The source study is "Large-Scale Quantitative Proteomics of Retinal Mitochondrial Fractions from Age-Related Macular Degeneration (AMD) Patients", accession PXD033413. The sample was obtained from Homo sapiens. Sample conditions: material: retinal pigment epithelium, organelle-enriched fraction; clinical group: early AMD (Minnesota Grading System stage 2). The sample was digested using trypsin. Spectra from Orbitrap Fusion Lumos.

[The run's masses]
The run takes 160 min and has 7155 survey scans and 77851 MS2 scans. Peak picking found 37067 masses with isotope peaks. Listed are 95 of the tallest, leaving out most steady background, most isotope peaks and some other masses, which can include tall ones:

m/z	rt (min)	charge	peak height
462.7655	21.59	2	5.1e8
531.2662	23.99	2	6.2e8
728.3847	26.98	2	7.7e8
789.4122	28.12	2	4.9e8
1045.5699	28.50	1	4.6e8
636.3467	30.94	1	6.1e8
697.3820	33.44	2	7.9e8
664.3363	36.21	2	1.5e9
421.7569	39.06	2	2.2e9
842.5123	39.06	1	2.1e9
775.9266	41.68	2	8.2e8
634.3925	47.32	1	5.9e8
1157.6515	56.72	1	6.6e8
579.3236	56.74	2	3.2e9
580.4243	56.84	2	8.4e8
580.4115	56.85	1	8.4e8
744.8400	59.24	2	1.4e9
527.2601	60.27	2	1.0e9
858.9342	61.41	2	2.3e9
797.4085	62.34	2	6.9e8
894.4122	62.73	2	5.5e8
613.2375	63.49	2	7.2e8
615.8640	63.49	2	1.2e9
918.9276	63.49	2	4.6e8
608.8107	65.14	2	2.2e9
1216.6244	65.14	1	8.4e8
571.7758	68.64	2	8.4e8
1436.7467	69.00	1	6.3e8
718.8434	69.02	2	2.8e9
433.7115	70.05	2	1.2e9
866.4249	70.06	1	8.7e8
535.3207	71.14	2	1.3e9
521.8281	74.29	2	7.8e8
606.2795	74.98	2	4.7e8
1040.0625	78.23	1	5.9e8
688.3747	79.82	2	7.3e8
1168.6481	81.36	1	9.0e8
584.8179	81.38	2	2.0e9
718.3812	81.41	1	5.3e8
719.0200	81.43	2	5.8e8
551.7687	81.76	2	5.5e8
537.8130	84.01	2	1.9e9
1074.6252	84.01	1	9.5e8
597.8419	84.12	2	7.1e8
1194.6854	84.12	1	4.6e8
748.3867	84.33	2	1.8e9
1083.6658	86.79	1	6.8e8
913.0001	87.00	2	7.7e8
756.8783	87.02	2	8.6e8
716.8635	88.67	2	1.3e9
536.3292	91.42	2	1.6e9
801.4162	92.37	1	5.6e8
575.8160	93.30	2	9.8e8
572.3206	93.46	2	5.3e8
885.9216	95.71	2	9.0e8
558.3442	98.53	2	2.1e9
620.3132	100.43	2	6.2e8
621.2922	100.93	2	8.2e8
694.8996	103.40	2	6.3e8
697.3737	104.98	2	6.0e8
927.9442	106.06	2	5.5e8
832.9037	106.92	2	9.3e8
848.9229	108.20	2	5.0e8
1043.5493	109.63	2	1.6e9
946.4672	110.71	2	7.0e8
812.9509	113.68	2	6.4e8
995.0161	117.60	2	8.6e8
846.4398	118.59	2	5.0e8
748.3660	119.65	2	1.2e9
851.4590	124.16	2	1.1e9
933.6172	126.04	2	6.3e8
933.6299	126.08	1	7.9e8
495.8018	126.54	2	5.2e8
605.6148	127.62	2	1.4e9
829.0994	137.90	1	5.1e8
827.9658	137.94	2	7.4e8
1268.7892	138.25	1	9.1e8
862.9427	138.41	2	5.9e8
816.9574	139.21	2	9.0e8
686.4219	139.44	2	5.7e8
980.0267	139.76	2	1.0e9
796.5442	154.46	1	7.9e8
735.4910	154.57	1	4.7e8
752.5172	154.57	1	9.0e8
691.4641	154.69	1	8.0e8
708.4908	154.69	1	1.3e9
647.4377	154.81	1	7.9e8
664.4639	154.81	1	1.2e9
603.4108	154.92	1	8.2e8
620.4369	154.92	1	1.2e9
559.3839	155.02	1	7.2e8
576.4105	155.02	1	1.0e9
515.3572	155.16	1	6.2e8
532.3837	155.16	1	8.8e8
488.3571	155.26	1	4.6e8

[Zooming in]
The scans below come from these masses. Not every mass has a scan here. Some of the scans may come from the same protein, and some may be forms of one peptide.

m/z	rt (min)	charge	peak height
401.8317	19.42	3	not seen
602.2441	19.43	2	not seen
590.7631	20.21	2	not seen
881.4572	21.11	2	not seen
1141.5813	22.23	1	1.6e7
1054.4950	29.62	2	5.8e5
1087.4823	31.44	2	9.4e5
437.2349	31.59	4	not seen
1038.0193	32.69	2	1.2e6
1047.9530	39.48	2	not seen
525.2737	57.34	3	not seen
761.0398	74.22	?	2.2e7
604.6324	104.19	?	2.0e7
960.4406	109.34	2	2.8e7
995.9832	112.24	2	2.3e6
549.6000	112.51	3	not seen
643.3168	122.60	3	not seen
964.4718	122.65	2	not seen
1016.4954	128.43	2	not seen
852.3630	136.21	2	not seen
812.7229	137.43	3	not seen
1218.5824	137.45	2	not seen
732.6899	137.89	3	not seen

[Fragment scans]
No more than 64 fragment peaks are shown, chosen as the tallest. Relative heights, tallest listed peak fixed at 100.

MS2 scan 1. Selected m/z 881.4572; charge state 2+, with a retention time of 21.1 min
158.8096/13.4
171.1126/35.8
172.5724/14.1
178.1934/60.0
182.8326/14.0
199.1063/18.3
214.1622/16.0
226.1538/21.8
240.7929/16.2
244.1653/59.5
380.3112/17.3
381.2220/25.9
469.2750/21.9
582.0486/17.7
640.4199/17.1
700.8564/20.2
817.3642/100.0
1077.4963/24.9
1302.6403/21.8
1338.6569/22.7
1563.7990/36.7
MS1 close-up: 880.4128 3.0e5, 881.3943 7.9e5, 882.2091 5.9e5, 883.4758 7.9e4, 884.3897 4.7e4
Fragment matches: y2 +PK at 244.1653, y3 +H at 381.2220, y11 at 1338.6569, y13 +PK at 1563.7990, b2 +TP at 199.1063, y2-H2O at 226.1538, a2 at 171.1126
Peptide matches:
- TPPKEEQSENLKHPK, probability 90%

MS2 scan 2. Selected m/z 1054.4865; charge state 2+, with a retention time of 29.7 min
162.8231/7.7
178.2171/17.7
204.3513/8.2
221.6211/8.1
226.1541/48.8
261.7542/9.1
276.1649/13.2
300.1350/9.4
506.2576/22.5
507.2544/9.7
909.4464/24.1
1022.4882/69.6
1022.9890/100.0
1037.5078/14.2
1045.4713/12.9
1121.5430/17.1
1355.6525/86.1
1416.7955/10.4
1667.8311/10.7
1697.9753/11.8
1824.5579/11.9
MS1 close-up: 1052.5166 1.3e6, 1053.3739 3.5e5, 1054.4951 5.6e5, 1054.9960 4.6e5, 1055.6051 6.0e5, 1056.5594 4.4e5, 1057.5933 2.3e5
Fragment matches: y2 +TR at 276.1649, y4 +TE at 506.2576, y10 at 1121.5430, y12 +PH at 1355.6525, prec-CH4SO++ at 1022.4882, prec-H2O++ at 1045.4713, prec-CH4SO++ M+1 at 1022.9890
Peptide matches:
- [Gln->pyro-Glu]-QDGPM[Oxidation]PKPHSVSLNDTETR, probability 60%

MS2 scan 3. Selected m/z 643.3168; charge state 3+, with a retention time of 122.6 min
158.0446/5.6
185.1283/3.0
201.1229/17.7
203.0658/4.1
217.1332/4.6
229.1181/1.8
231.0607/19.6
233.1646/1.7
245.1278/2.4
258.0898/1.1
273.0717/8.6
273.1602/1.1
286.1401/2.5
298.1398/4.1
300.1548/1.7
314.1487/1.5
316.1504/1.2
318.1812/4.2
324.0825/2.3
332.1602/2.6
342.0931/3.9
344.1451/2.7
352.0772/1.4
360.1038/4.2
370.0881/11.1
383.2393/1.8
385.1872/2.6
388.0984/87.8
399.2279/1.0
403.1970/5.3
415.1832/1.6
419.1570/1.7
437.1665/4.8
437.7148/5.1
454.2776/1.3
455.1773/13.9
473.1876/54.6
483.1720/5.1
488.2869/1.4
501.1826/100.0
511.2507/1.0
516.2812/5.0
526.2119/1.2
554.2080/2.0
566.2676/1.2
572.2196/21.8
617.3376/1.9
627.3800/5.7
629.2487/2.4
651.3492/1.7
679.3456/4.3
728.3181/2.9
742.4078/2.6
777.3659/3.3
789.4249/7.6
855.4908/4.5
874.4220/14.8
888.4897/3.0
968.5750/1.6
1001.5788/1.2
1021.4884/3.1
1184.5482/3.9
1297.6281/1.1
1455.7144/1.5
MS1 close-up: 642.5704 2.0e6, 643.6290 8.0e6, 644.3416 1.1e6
Fragment matches: y3 +HVK at 383.2393, y4 +A at 454.2776, y5 +Y at 617.3376, y6 +C[Carbamidomethyl] at 777.3659, y7 +P at 874.4220, y7++ at 437.7148, y8 +F at 1021.4884, y8++ at 511.2507, y9 +Y at 1184.5482, y10 +I at 1297.6281, y12 +SA at 1455.7144, b2 +DI at 229.1181, a2 at 201.1229
Peptide matches:
- DIPFSAIYFPC[Carbamidomethyl]YAHVK, probability 90%
Further peaks fit a co-eluting peptide: GLFIIDPNGVIK/2 at m/z 643.38, with b3 at 318.1812, y6 at 627.3800, y7 at 742.4078, y8 at 855.4908, y9 at 968.5750

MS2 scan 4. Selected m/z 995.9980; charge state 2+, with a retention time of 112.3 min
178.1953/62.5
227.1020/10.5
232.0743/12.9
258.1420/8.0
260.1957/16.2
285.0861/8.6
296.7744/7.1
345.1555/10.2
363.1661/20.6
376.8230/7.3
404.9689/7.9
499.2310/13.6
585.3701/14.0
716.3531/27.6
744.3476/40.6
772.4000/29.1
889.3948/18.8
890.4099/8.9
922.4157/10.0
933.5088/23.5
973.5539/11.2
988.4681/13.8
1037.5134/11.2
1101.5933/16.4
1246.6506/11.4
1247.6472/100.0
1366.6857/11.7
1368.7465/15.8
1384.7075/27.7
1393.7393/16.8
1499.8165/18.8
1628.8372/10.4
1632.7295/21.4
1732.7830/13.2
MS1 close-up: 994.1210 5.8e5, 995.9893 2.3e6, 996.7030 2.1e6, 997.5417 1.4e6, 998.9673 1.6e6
Fragment matches: y2 +IK at 260.1957, y9 at 1037.5134, y11 +PI at 1247.6472, y12 +H at 1384.7075, y14 +ML at 1628.8372, b3 +FSQ at 363.1661, b6 +MLH at 744.3476, b14 at 1632.7295, y12-H2O at 1366.6857, b3-H2O at 345.1555, a6 at 716.3531
Peptide matches:
- FSQMLHPIFEEASDVIK, probability 90%

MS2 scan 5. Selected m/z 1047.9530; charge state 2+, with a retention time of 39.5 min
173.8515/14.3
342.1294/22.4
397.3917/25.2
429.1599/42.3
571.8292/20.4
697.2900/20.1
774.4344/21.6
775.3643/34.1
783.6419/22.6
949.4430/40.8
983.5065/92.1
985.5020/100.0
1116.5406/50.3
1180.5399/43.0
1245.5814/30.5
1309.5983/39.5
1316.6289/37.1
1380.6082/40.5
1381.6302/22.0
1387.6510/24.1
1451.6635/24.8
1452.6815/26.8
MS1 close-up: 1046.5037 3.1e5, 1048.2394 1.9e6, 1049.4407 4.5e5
Fragment matches: y11 at 1180.5399, y12 +E at 1309.5983, y13 +A at 1380.6082, y14 +A at 1451.6635, b4 at 429.1599, y8-CH4SO at 775.3643, y10-CH4SO at 985.5020, y11-CH4SO at 1116.5406, y12-CH4SO at 1245.5814, y13-CH4SO at 1316.6289, y14-CH4SO at 1387.6510, b7-H2O at 697.2900, PED internal at 342.1294
Peptide matches:
- SPEDSQAAEMPIGSM[Oxidation]TASNR, probability 65%
- SPEDSQAAEM[Oxidation]PIGSMTASNR, probability 25%

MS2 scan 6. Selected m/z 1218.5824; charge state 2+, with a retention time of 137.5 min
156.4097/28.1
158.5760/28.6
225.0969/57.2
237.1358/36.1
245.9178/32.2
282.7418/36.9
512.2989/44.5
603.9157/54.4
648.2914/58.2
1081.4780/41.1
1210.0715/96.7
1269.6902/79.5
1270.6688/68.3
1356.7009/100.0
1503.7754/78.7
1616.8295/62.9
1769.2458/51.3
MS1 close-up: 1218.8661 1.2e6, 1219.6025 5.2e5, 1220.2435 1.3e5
Fragment matches: y5 at 648.2914, y11 at 1269.6902, y12 +S at 1356.7009, y13 +F at 1503.7754, y14 +L at 1616.8295, b2 +HS at 225.0969, prec-NH3++ at 1210.0715
Peptide matches:
- HSTYDTDLFSPLLNAIQQGC[Carbamidomethyl]R, probability 90%

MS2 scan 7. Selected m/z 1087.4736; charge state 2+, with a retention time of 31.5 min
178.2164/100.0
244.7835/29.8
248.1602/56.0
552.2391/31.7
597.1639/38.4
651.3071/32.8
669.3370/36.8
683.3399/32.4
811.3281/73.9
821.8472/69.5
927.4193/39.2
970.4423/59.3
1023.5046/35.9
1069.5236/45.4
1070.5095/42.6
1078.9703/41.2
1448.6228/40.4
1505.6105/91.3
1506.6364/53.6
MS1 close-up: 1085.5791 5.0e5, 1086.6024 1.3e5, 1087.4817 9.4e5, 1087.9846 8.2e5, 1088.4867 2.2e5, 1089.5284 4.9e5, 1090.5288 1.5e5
Fragment matches: y2 +TK at 248.1602, y6 at 651.3071, y7 +C[Carbamidomethyl] at 811.3281, y14 at 1448.6228, y15 +G at 1505.6105, y16++ +H at 821.8472, y19++ +SPL at 970.4423, b6 at 669.3370, b10 at 927.4193, prec-NH3++ at 1078.9703
Peptide matches:
- AYSPLHGGSGSYSVC[Carbamidomethyl]SNSDTK, probability 90%

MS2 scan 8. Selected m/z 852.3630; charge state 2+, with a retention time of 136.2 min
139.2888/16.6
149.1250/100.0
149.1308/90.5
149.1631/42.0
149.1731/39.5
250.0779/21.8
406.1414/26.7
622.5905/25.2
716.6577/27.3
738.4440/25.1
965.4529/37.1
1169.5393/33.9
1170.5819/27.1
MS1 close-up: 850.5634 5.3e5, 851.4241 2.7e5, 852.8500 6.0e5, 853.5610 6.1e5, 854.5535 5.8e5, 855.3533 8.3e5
Fragment matches: y8 at 965.4529, y10 +GF at 1169.5393, b3 +[Gln->pyro-Glu]-QYM at 406.1414
Peptide matches:
- [Gln->pyro-Glu]-QYMEGFNDELEAFK, probability 60%

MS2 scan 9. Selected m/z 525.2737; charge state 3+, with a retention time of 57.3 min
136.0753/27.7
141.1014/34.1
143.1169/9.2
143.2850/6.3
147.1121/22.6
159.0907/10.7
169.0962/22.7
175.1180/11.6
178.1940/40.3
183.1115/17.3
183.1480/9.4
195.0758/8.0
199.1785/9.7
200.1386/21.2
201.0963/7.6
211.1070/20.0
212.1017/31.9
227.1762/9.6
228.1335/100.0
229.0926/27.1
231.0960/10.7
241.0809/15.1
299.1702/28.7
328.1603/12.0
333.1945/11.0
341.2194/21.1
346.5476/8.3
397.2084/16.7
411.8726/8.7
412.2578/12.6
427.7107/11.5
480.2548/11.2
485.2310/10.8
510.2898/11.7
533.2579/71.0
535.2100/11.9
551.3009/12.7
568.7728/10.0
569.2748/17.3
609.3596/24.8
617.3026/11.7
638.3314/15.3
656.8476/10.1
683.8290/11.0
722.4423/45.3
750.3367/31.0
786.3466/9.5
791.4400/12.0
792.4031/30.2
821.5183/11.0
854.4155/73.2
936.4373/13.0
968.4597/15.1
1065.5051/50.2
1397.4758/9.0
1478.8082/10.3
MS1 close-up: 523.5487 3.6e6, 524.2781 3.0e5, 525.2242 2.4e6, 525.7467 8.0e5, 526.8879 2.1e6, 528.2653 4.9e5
Fragment matches: y1 +K at 147.1121, y8 at 854.4155, y8++ at 427.7107, y9 +N at 968.4597, y10 +P at 1065.5051, y10++ at 533.2579, y11++ +A at 568.7728, y12++ +P at 617.3026, y12+++ at 411.8726, b2 +IN at 228.1335, b3 +L at 341.2194, b2-NH3 at 211.1070, a2 at 200.1386, imm(Y) at 136.0753
Peptide matches:
- INLPAPNPD[Dehydrated]HVGGYK, probability 80%

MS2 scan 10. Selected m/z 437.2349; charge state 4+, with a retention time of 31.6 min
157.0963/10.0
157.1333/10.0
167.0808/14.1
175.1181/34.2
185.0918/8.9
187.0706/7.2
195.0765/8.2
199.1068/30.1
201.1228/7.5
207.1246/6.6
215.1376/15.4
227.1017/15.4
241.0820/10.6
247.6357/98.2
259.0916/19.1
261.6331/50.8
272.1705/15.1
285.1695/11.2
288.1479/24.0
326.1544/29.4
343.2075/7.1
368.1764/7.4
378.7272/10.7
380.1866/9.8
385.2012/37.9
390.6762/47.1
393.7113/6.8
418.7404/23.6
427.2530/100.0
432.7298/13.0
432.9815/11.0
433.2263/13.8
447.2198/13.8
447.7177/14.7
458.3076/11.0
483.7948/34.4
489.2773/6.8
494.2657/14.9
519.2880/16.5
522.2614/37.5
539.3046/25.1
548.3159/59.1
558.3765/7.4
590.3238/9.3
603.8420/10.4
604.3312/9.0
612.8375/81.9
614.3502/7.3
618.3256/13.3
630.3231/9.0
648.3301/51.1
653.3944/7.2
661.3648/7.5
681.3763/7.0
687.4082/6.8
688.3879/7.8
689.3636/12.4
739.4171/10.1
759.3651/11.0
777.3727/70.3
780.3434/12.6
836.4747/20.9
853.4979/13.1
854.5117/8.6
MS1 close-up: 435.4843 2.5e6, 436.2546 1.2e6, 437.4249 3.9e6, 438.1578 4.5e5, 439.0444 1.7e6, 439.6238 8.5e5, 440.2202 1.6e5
Fragment matches: nothing assigned
Peptide matches: none found

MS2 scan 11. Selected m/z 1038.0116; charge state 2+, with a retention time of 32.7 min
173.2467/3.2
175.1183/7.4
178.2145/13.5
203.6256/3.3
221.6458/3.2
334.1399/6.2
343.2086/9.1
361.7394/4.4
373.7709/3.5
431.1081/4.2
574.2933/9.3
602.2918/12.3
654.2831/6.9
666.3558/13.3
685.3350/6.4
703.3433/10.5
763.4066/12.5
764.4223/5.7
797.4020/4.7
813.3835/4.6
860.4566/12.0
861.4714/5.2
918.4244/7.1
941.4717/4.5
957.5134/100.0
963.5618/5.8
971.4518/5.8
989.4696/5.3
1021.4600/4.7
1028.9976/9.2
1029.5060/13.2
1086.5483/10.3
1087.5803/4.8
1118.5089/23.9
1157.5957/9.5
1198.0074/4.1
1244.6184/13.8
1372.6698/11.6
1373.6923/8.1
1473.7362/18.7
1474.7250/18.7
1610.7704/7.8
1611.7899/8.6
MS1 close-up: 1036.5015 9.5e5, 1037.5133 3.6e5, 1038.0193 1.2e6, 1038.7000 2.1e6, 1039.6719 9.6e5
Fragment matches: y1 +R at 175.1183, y3 +PA at 343.2086, y6 +PPE at 666.3558, y7 +P at 763.4066, y8 +P at 860.4566, y9 +P at 957.5134, y10 +E at 1086.5483, y11 +A at 1157.5957, y12 +S at 1244.6184, y13 +Q at 1372.6698, y14 +T at 1473.7362, y15 +H at 1610.7704, b5 at 602.2918, b6 +T at 703.3433, b8 +QS at 918.4244, b9 +A at 989.4696, b10 +E at 1118.5089, y15-NH3++ at 797.4020, b3-H2O at 334.1399, b6-H2O at 685.3350, b7-H2O at 813.3835, b9-H2O at 971.4518, a5 at 574.2933, prec-H2O++ at 1028.9976, prec-NH3++ at 1029.5060
Peptide matches:
- YSTLHTQSAEPPPPPEPAR, probability 99%

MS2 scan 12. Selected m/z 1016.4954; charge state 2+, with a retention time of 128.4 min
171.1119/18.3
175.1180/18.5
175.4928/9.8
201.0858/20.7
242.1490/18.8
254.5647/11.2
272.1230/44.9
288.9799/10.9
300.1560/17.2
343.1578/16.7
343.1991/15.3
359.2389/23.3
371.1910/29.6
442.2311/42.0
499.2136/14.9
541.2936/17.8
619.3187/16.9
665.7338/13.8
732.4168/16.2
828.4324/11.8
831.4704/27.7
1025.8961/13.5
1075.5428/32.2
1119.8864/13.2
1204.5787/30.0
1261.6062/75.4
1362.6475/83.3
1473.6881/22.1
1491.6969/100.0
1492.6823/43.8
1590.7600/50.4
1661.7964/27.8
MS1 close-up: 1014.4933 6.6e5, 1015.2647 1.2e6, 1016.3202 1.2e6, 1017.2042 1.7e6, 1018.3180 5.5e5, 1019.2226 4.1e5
Fragment matches: y1 +R at 175.1180, y3 +AL at 359.2389, y5 +ME at 619.3187, y7 +VI at 831.4704, y9 +ED at 1075.5428, y10 +E at 1204.5787, y11 +G at 1261.6062, y12 +T at 1362.6475, y13 +E at 1491.6969, y14 +V at 1590.7600, y15 +A at 1661.7964, b2 +AV at 171.1119, b3 +A at 242.1490, b4 +E at 371.1910, b5 +A at 442.2311, b6 +V at 541.2936, y13-H2O at 1473.6881, AE internal at 201.0858, AEA internal at 272.1230, VAE internal at 300.1560
Peptide matches:
- AVAEAVETGEEDVIMEALR, probability 99%

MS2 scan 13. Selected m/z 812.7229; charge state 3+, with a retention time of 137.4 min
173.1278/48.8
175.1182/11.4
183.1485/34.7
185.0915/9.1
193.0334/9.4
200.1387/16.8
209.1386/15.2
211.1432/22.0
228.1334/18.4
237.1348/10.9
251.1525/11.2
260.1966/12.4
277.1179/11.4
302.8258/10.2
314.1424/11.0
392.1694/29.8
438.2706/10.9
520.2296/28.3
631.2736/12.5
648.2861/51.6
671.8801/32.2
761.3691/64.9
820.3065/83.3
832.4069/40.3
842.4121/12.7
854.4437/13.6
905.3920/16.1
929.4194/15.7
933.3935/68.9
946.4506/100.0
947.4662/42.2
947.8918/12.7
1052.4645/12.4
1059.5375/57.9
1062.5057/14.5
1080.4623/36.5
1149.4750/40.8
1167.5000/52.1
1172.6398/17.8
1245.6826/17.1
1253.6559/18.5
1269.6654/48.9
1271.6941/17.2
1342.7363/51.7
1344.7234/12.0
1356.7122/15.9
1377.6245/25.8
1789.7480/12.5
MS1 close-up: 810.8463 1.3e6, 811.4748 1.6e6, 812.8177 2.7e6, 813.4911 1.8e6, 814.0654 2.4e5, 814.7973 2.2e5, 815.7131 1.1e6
The same neutral mass as scan 6, in a different charge state and at about the same time. Recurring here: that scan's y5, y11 and y12.
Fragment matches: y1 +R at 175.1182, y3 +GC[Carbamidomethyl] at 392.1694, y4 +Q at 520.2296, y5 +Q at 648.2861, y6 +I at 761.3691, y7 +A at 832.4069, y8 +N at 946.4506, y9 +L at 1059.5375, y11 +PL at 1269.6654, y12 +S at 1356.7122, b7 at 820.3065, b8 +L at 933.3935, b9 +F at 1080.4623, b10 +S at 1167.5000, b12 +PL at 1377.6245, y8-NH3 at 929.4194, b10-H2O at 1149.4750, a8 at 905.3920, a9 at 1052.4645, PL-CO internal at 183.1485, SP internal at 185.0915, LN-CO internal at 200.1387, PL internal at 211.1432, LN internal at 228.1334, QQG internal at 314.1424, PLLN internal at 438.2706
Peptide matches:
- HSTYDTDLFSPLLNAIQQGC[Carbamidomethyl]R, probability 99%

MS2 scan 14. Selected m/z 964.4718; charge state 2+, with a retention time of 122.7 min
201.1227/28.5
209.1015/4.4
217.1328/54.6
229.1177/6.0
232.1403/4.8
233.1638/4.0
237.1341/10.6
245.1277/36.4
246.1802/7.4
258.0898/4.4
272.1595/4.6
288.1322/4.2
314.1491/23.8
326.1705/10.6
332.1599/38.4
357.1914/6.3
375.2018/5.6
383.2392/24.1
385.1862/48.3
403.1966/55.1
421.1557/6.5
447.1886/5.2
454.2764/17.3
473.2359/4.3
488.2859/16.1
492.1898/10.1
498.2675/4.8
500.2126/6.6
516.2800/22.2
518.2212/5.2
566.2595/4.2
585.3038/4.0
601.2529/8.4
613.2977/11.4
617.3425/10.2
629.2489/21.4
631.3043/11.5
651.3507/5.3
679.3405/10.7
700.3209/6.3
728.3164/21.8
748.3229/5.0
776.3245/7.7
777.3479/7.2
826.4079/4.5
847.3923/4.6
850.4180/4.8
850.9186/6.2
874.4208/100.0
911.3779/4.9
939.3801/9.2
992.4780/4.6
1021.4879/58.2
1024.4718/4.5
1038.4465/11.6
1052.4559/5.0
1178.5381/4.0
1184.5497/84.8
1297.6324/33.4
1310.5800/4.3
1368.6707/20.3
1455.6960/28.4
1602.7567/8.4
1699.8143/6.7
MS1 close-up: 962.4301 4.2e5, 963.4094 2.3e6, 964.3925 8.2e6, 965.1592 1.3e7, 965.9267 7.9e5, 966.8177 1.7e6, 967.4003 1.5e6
The same neutral mass as scan 3, in a different charge state and at about the same time. The peaks in common include scan 3's y3, y4, y5, y7, y8, y9, y10 and y12.
Fragment matches: y2 +VK at 246.1802, y3 +H at 383.2392, y4 +A at 454.2764, y5 +Y at 617.3425, y7 +PC[Carbamidomethyl] at 874.4208, y8 +F at 1021.4879, y9 +Y at 1184.5497, y10 +I at 1297.6324, y11 +A at 1368.6707, y12 +S at 1455.6960, y13 +F at 1602.7567, y14 +P at 1699.8143, y14++ at 850.4180, b2 +DI at 229.1177, b3 +P at 326.1705, b4 +F at 473.2359, b6 +SA at 631.3043, b6-H2O at 613.2977, a2 at 201.1227, AH internal at 209.1015, PF-CO internal at 217.1328, HV internal at 237.1341, PF internal at 245.1277, PC[Carbamidomethyl] internal at 258.0898, SAI internal at 272.1595, PFS-H2O internal at 314.1491, PFS internal at 332.1599, PFSA internal at 403.1966, PC[Carbamidomethyl]YA internal at 492.1898, PFSAI internal at 516.2800, PC[Carbamidomethyl]YAH internal at 629.2489, PFSAIY internal at 679.3405, PC[Carbamidomethyl]YAHV internal at 728.3164, y14++ M+1 at 850.9186
Peptide matches:
- DIPFSAIYFPC[Carbamidomethyl]YAHVK, probability 99%

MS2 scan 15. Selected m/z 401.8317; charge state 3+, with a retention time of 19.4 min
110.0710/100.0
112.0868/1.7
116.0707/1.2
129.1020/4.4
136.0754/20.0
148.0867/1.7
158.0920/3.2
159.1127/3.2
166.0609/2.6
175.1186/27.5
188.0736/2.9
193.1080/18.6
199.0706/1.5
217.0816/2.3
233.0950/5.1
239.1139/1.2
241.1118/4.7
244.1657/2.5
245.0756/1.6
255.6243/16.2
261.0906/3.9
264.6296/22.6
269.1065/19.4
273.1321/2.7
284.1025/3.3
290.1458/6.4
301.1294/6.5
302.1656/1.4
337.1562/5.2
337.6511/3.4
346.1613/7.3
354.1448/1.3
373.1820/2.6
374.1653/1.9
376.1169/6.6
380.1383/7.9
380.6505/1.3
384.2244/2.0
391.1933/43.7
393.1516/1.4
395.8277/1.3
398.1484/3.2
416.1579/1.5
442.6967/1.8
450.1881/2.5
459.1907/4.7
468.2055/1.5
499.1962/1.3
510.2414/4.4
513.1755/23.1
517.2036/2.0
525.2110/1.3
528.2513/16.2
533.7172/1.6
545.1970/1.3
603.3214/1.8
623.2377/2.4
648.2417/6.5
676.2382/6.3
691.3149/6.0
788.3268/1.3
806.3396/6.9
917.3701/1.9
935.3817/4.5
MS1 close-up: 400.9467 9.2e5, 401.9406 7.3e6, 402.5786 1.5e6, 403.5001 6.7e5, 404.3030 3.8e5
Fragment matches: y1 +R at 175.1186, y2 +D at 290.1458, y3 +T at 391.1933, y4 +H at 528.2513, y4++ at 264.6296, y5 +Y at 691.3149, y5++ at 346.1613, y6 +D at 806.3396, y7 +E at 935.3817, y8++ +M at 533.7172, b2 +HM at 269.1065, b3 +E at 398.1484, b4 +D at 513.1755, b5 +Y at 676.2382, y1-NH3 at 158.0920, y3-H2O at 373.1820, y3-NH3 at 374.1653, y4-H2O at 510.2414, y4-H2O++ at 255.6243, y5-H2O++ at 337.1562, y5-NH3++ at 337.6511, y6-H2O at 788.3268, y7-H2O at 917.3701, y7-H2O++ at 459.1907, b3-H2O at 380.1383, a2 at 241.1118, a5 at 648.2417, prec-H2O+++ at 395.8277, TD-H2O internal at 199.0706, TD internal at 217.0816, ME-CO internal at 233.0950, HT internal at 239.1139, ED internal at 245.0756, ME internal at 261.0906, YH-CO internal at 273.1321, YH internal at 301.1294, MED internal at 376.1169, DYH internal at 416.1579, DYHT internal at 517.2036, EDYH internal at 545.1970, imm(H) at 110.0710, imm(R-NH3) at 112.0868, imm(Y) at 136.0754
Peptide matches:
- HMEDYHTDR, probability 99%

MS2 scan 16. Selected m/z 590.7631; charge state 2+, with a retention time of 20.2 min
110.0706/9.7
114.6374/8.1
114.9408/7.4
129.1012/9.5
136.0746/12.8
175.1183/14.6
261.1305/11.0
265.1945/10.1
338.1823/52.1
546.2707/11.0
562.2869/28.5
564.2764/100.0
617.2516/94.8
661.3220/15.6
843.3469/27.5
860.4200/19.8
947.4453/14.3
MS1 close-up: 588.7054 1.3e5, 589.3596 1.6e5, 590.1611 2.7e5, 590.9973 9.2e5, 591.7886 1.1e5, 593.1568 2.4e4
Fragment matches: y1 +R at 175.1183, y2 +Y at 338.1823, y4 +PE at 564.2764, b5 at 617.2516, b7 +PE at 843.3469, y4-H2O at 546.2707, imm(Y) at 136.0746
Peptide matches:
- REESDPEYR, probability 90%

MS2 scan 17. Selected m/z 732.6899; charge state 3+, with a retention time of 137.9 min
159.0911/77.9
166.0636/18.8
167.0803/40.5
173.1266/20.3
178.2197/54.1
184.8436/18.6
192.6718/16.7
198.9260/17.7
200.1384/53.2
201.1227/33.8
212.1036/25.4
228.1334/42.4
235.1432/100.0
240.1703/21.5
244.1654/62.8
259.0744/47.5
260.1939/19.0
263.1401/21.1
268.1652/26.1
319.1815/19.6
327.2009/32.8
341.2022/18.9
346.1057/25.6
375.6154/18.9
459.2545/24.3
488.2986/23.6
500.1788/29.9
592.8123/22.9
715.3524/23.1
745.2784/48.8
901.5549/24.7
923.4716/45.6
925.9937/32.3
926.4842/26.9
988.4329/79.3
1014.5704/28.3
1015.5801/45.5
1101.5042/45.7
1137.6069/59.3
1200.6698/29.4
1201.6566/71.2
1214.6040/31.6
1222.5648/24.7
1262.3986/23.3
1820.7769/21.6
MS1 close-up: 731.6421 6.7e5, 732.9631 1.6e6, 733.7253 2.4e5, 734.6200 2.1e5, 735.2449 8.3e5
Fragment matches: y2 +PK at 244.1654, y8 at 988.4329, y9 +L at 1101.5042, y10 +L at 1214.6040, y16++ at 925.9937, b2 +[Gln->pyro-Glu]-QM[Oxidation] at 259.0744, b3 +S at 346.1057, b5 +PG at 500.1788, PGI internal at 268.1652
Peptide matches:
- [Gln->pyro-Glu]-QM[Oxidation]SPGIIQQLLSC[Carbamidomethyl]SC[Carbamidomethyl]HLPK, probability 90%

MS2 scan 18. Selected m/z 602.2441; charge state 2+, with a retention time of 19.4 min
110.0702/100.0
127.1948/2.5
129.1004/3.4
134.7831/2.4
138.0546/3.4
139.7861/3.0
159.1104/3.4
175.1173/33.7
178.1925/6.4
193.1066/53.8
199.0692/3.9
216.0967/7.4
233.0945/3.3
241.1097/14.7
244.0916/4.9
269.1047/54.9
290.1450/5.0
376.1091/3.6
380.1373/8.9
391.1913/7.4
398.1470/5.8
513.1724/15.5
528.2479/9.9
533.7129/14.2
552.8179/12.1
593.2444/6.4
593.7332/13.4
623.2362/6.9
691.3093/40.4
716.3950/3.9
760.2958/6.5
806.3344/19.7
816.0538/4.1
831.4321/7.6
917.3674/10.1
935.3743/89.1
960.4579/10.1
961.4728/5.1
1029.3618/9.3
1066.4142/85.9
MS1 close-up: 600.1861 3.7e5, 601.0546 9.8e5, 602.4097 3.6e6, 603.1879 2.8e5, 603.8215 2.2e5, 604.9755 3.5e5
Same neutral mass as scan 15, at another charge and at about the same time. Shared peaks include scan 15's y1, y2, y3, y4, y5, y6, y7 and y8++.
Fragment matches: y1 +R at 175.1173, y2 +D at 290.1450, y3 +T at 391.1913, y4 +H at 528.2479, y5 +Y at 691.3093, y6 +D at 806.3344, y7 +E at 935.3743, y8 +M at 1066.4142, y8++ at 533.7129, b2 +HM at 269.1047, b3 +E at 398.1470, b4 +D at 513.1724, b8 at 1029.3618, y7-H2O at 917.3674, b3-H2O at 380.1373, a2 at 241.1097, prec-NH3++ at 593.7332, imm(H) at 110.0702
Peptide matches:
- HMEDYHTDR, probability 99%

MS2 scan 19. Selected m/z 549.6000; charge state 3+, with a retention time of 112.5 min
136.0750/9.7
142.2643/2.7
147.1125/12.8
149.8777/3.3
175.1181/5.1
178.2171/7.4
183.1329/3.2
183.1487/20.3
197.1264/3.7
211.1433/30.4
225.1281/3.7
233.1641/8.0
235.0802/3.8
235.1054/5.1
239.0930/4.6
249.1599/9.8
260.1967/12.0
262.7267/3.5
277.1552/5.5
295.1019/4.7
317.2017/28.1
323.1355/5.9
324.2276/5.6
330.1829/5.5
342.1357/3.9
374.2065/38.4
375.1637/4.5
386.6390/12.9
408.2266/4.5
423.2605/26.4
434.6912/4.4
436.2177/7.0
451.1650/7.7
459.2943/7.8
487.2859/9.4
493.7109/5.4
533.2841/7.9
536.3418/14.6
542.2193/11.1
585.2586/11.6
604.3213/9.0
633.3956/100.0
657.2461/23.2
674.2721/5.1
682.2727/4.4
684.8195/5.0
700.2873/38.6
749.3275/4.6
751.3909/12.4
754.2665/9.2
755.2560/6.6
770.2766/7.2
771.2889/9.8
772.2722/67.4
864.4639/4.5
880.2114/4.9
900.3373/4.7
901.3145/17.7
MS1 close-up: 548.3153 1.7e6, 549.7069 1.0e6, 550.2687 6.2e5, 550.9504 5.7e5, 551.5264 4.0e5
Fragment matches: y1 +K at 147.1125, y2 +L at 260.1967, y3 +Y at 423.2605, y4 +L at 536.3418, y5 +P at 633.3956, y5++ at 317.2017, b4 at 542.2193, b5 +D at 657.2461, b6 +D at 772.2722, b7 +E at 901.3145, y11-H2O++ at 684.8195, b6-H2O at 754.2665, a2 at 233.1641, IP-CO internal at 183.1487, IP internal at 211.1433, LY-CO internal at 249.1599, LY internal at 277.1552, IPL internal at 324.2276, PLY internal at 374.2065, imm(Y) at 136.0750
Peptide matches:
- LFQEDDEIPLYLK and an aluminium ion in place of three protons (+23.958 Da), position not fixed by the fragments, probability 90%

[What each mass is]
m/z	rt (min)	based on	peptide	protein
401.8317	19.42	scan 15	HMEDYHTDR	ARHGEF7
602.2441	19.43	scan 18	HMEDYHTDR	ARHGEF7
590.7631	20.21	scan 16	REESDPEYR	WDR7
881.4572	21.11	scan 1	TPPKEEQSENLKHPK	ODR4
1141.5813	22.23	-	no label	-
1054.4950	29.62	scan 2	[Gln->pyro-Glu]-QDGPM[Oxidation]PKPHSVSLNDTETR (uncertain)	VAPA, if the peptide is right
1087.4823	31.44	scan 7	AYSPLHGGSGSYSVC[Carbamidomethyl]SNSDTK	SARAF
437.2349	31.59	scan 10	no label	-
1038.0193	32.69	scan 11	YSTLHTQSAEPPPPPEPAR	CD99L2
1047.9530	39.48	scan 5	SPEDSQAAEMPIGSM[Oxidation]TASNR (site uncertain)	SLC39A12
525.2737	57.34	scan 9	INLPAPNPD[Dehydrated]HVGGYK (uncertain)	SLC25A13, if the peptide is right
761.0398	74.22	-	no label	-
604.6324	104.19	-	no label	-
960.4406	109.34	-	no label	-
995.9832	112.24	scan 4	FSQMLHPIFEEASDVIK	ERP44
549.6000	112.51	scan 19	LFQEDDEIPLYLK with an aluminium ion in place of three protons (+23.958 Da); the site is not settled	COX7A2
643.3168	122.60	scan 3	DIPFSAIYFPC[Carbamidomethyl]YAHVK	SLC25A13
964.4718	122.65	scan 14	DIPFSAIYFPC[Carbamidomethyl]YAHVK	SLC25A13
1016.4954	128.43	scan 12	AVAEAVETGEEDVIMEALR	RIC8A
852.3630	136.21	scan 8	[Gln->pyro-Glu]-QYMEGFNDELEAFK (uncertain)	CDC37, if the peptide is right
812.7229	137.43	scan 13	HSTYDTDLFSPLLNAIQQGC[Carbamidomethyl]R	AARS2
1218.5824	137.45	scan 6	HSTYDTDLFSPLLNAIQQGC[Carbamidomethyl]R	AARS2
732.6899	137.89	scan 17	[Gln->pyro-Glu]-QM[Oxidation]SPGIIQQLLSC[Carbamidomethyl]SC[Carbamidomethyl]HLPK	SLC39A12

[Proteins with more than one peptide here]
- Scans 5 and 17: 2 peptides of Zinc transporter ZIP12 (SLC39A12, Q504Y0). These scans cover residues 335-353 and 513-532 of its 691 residues.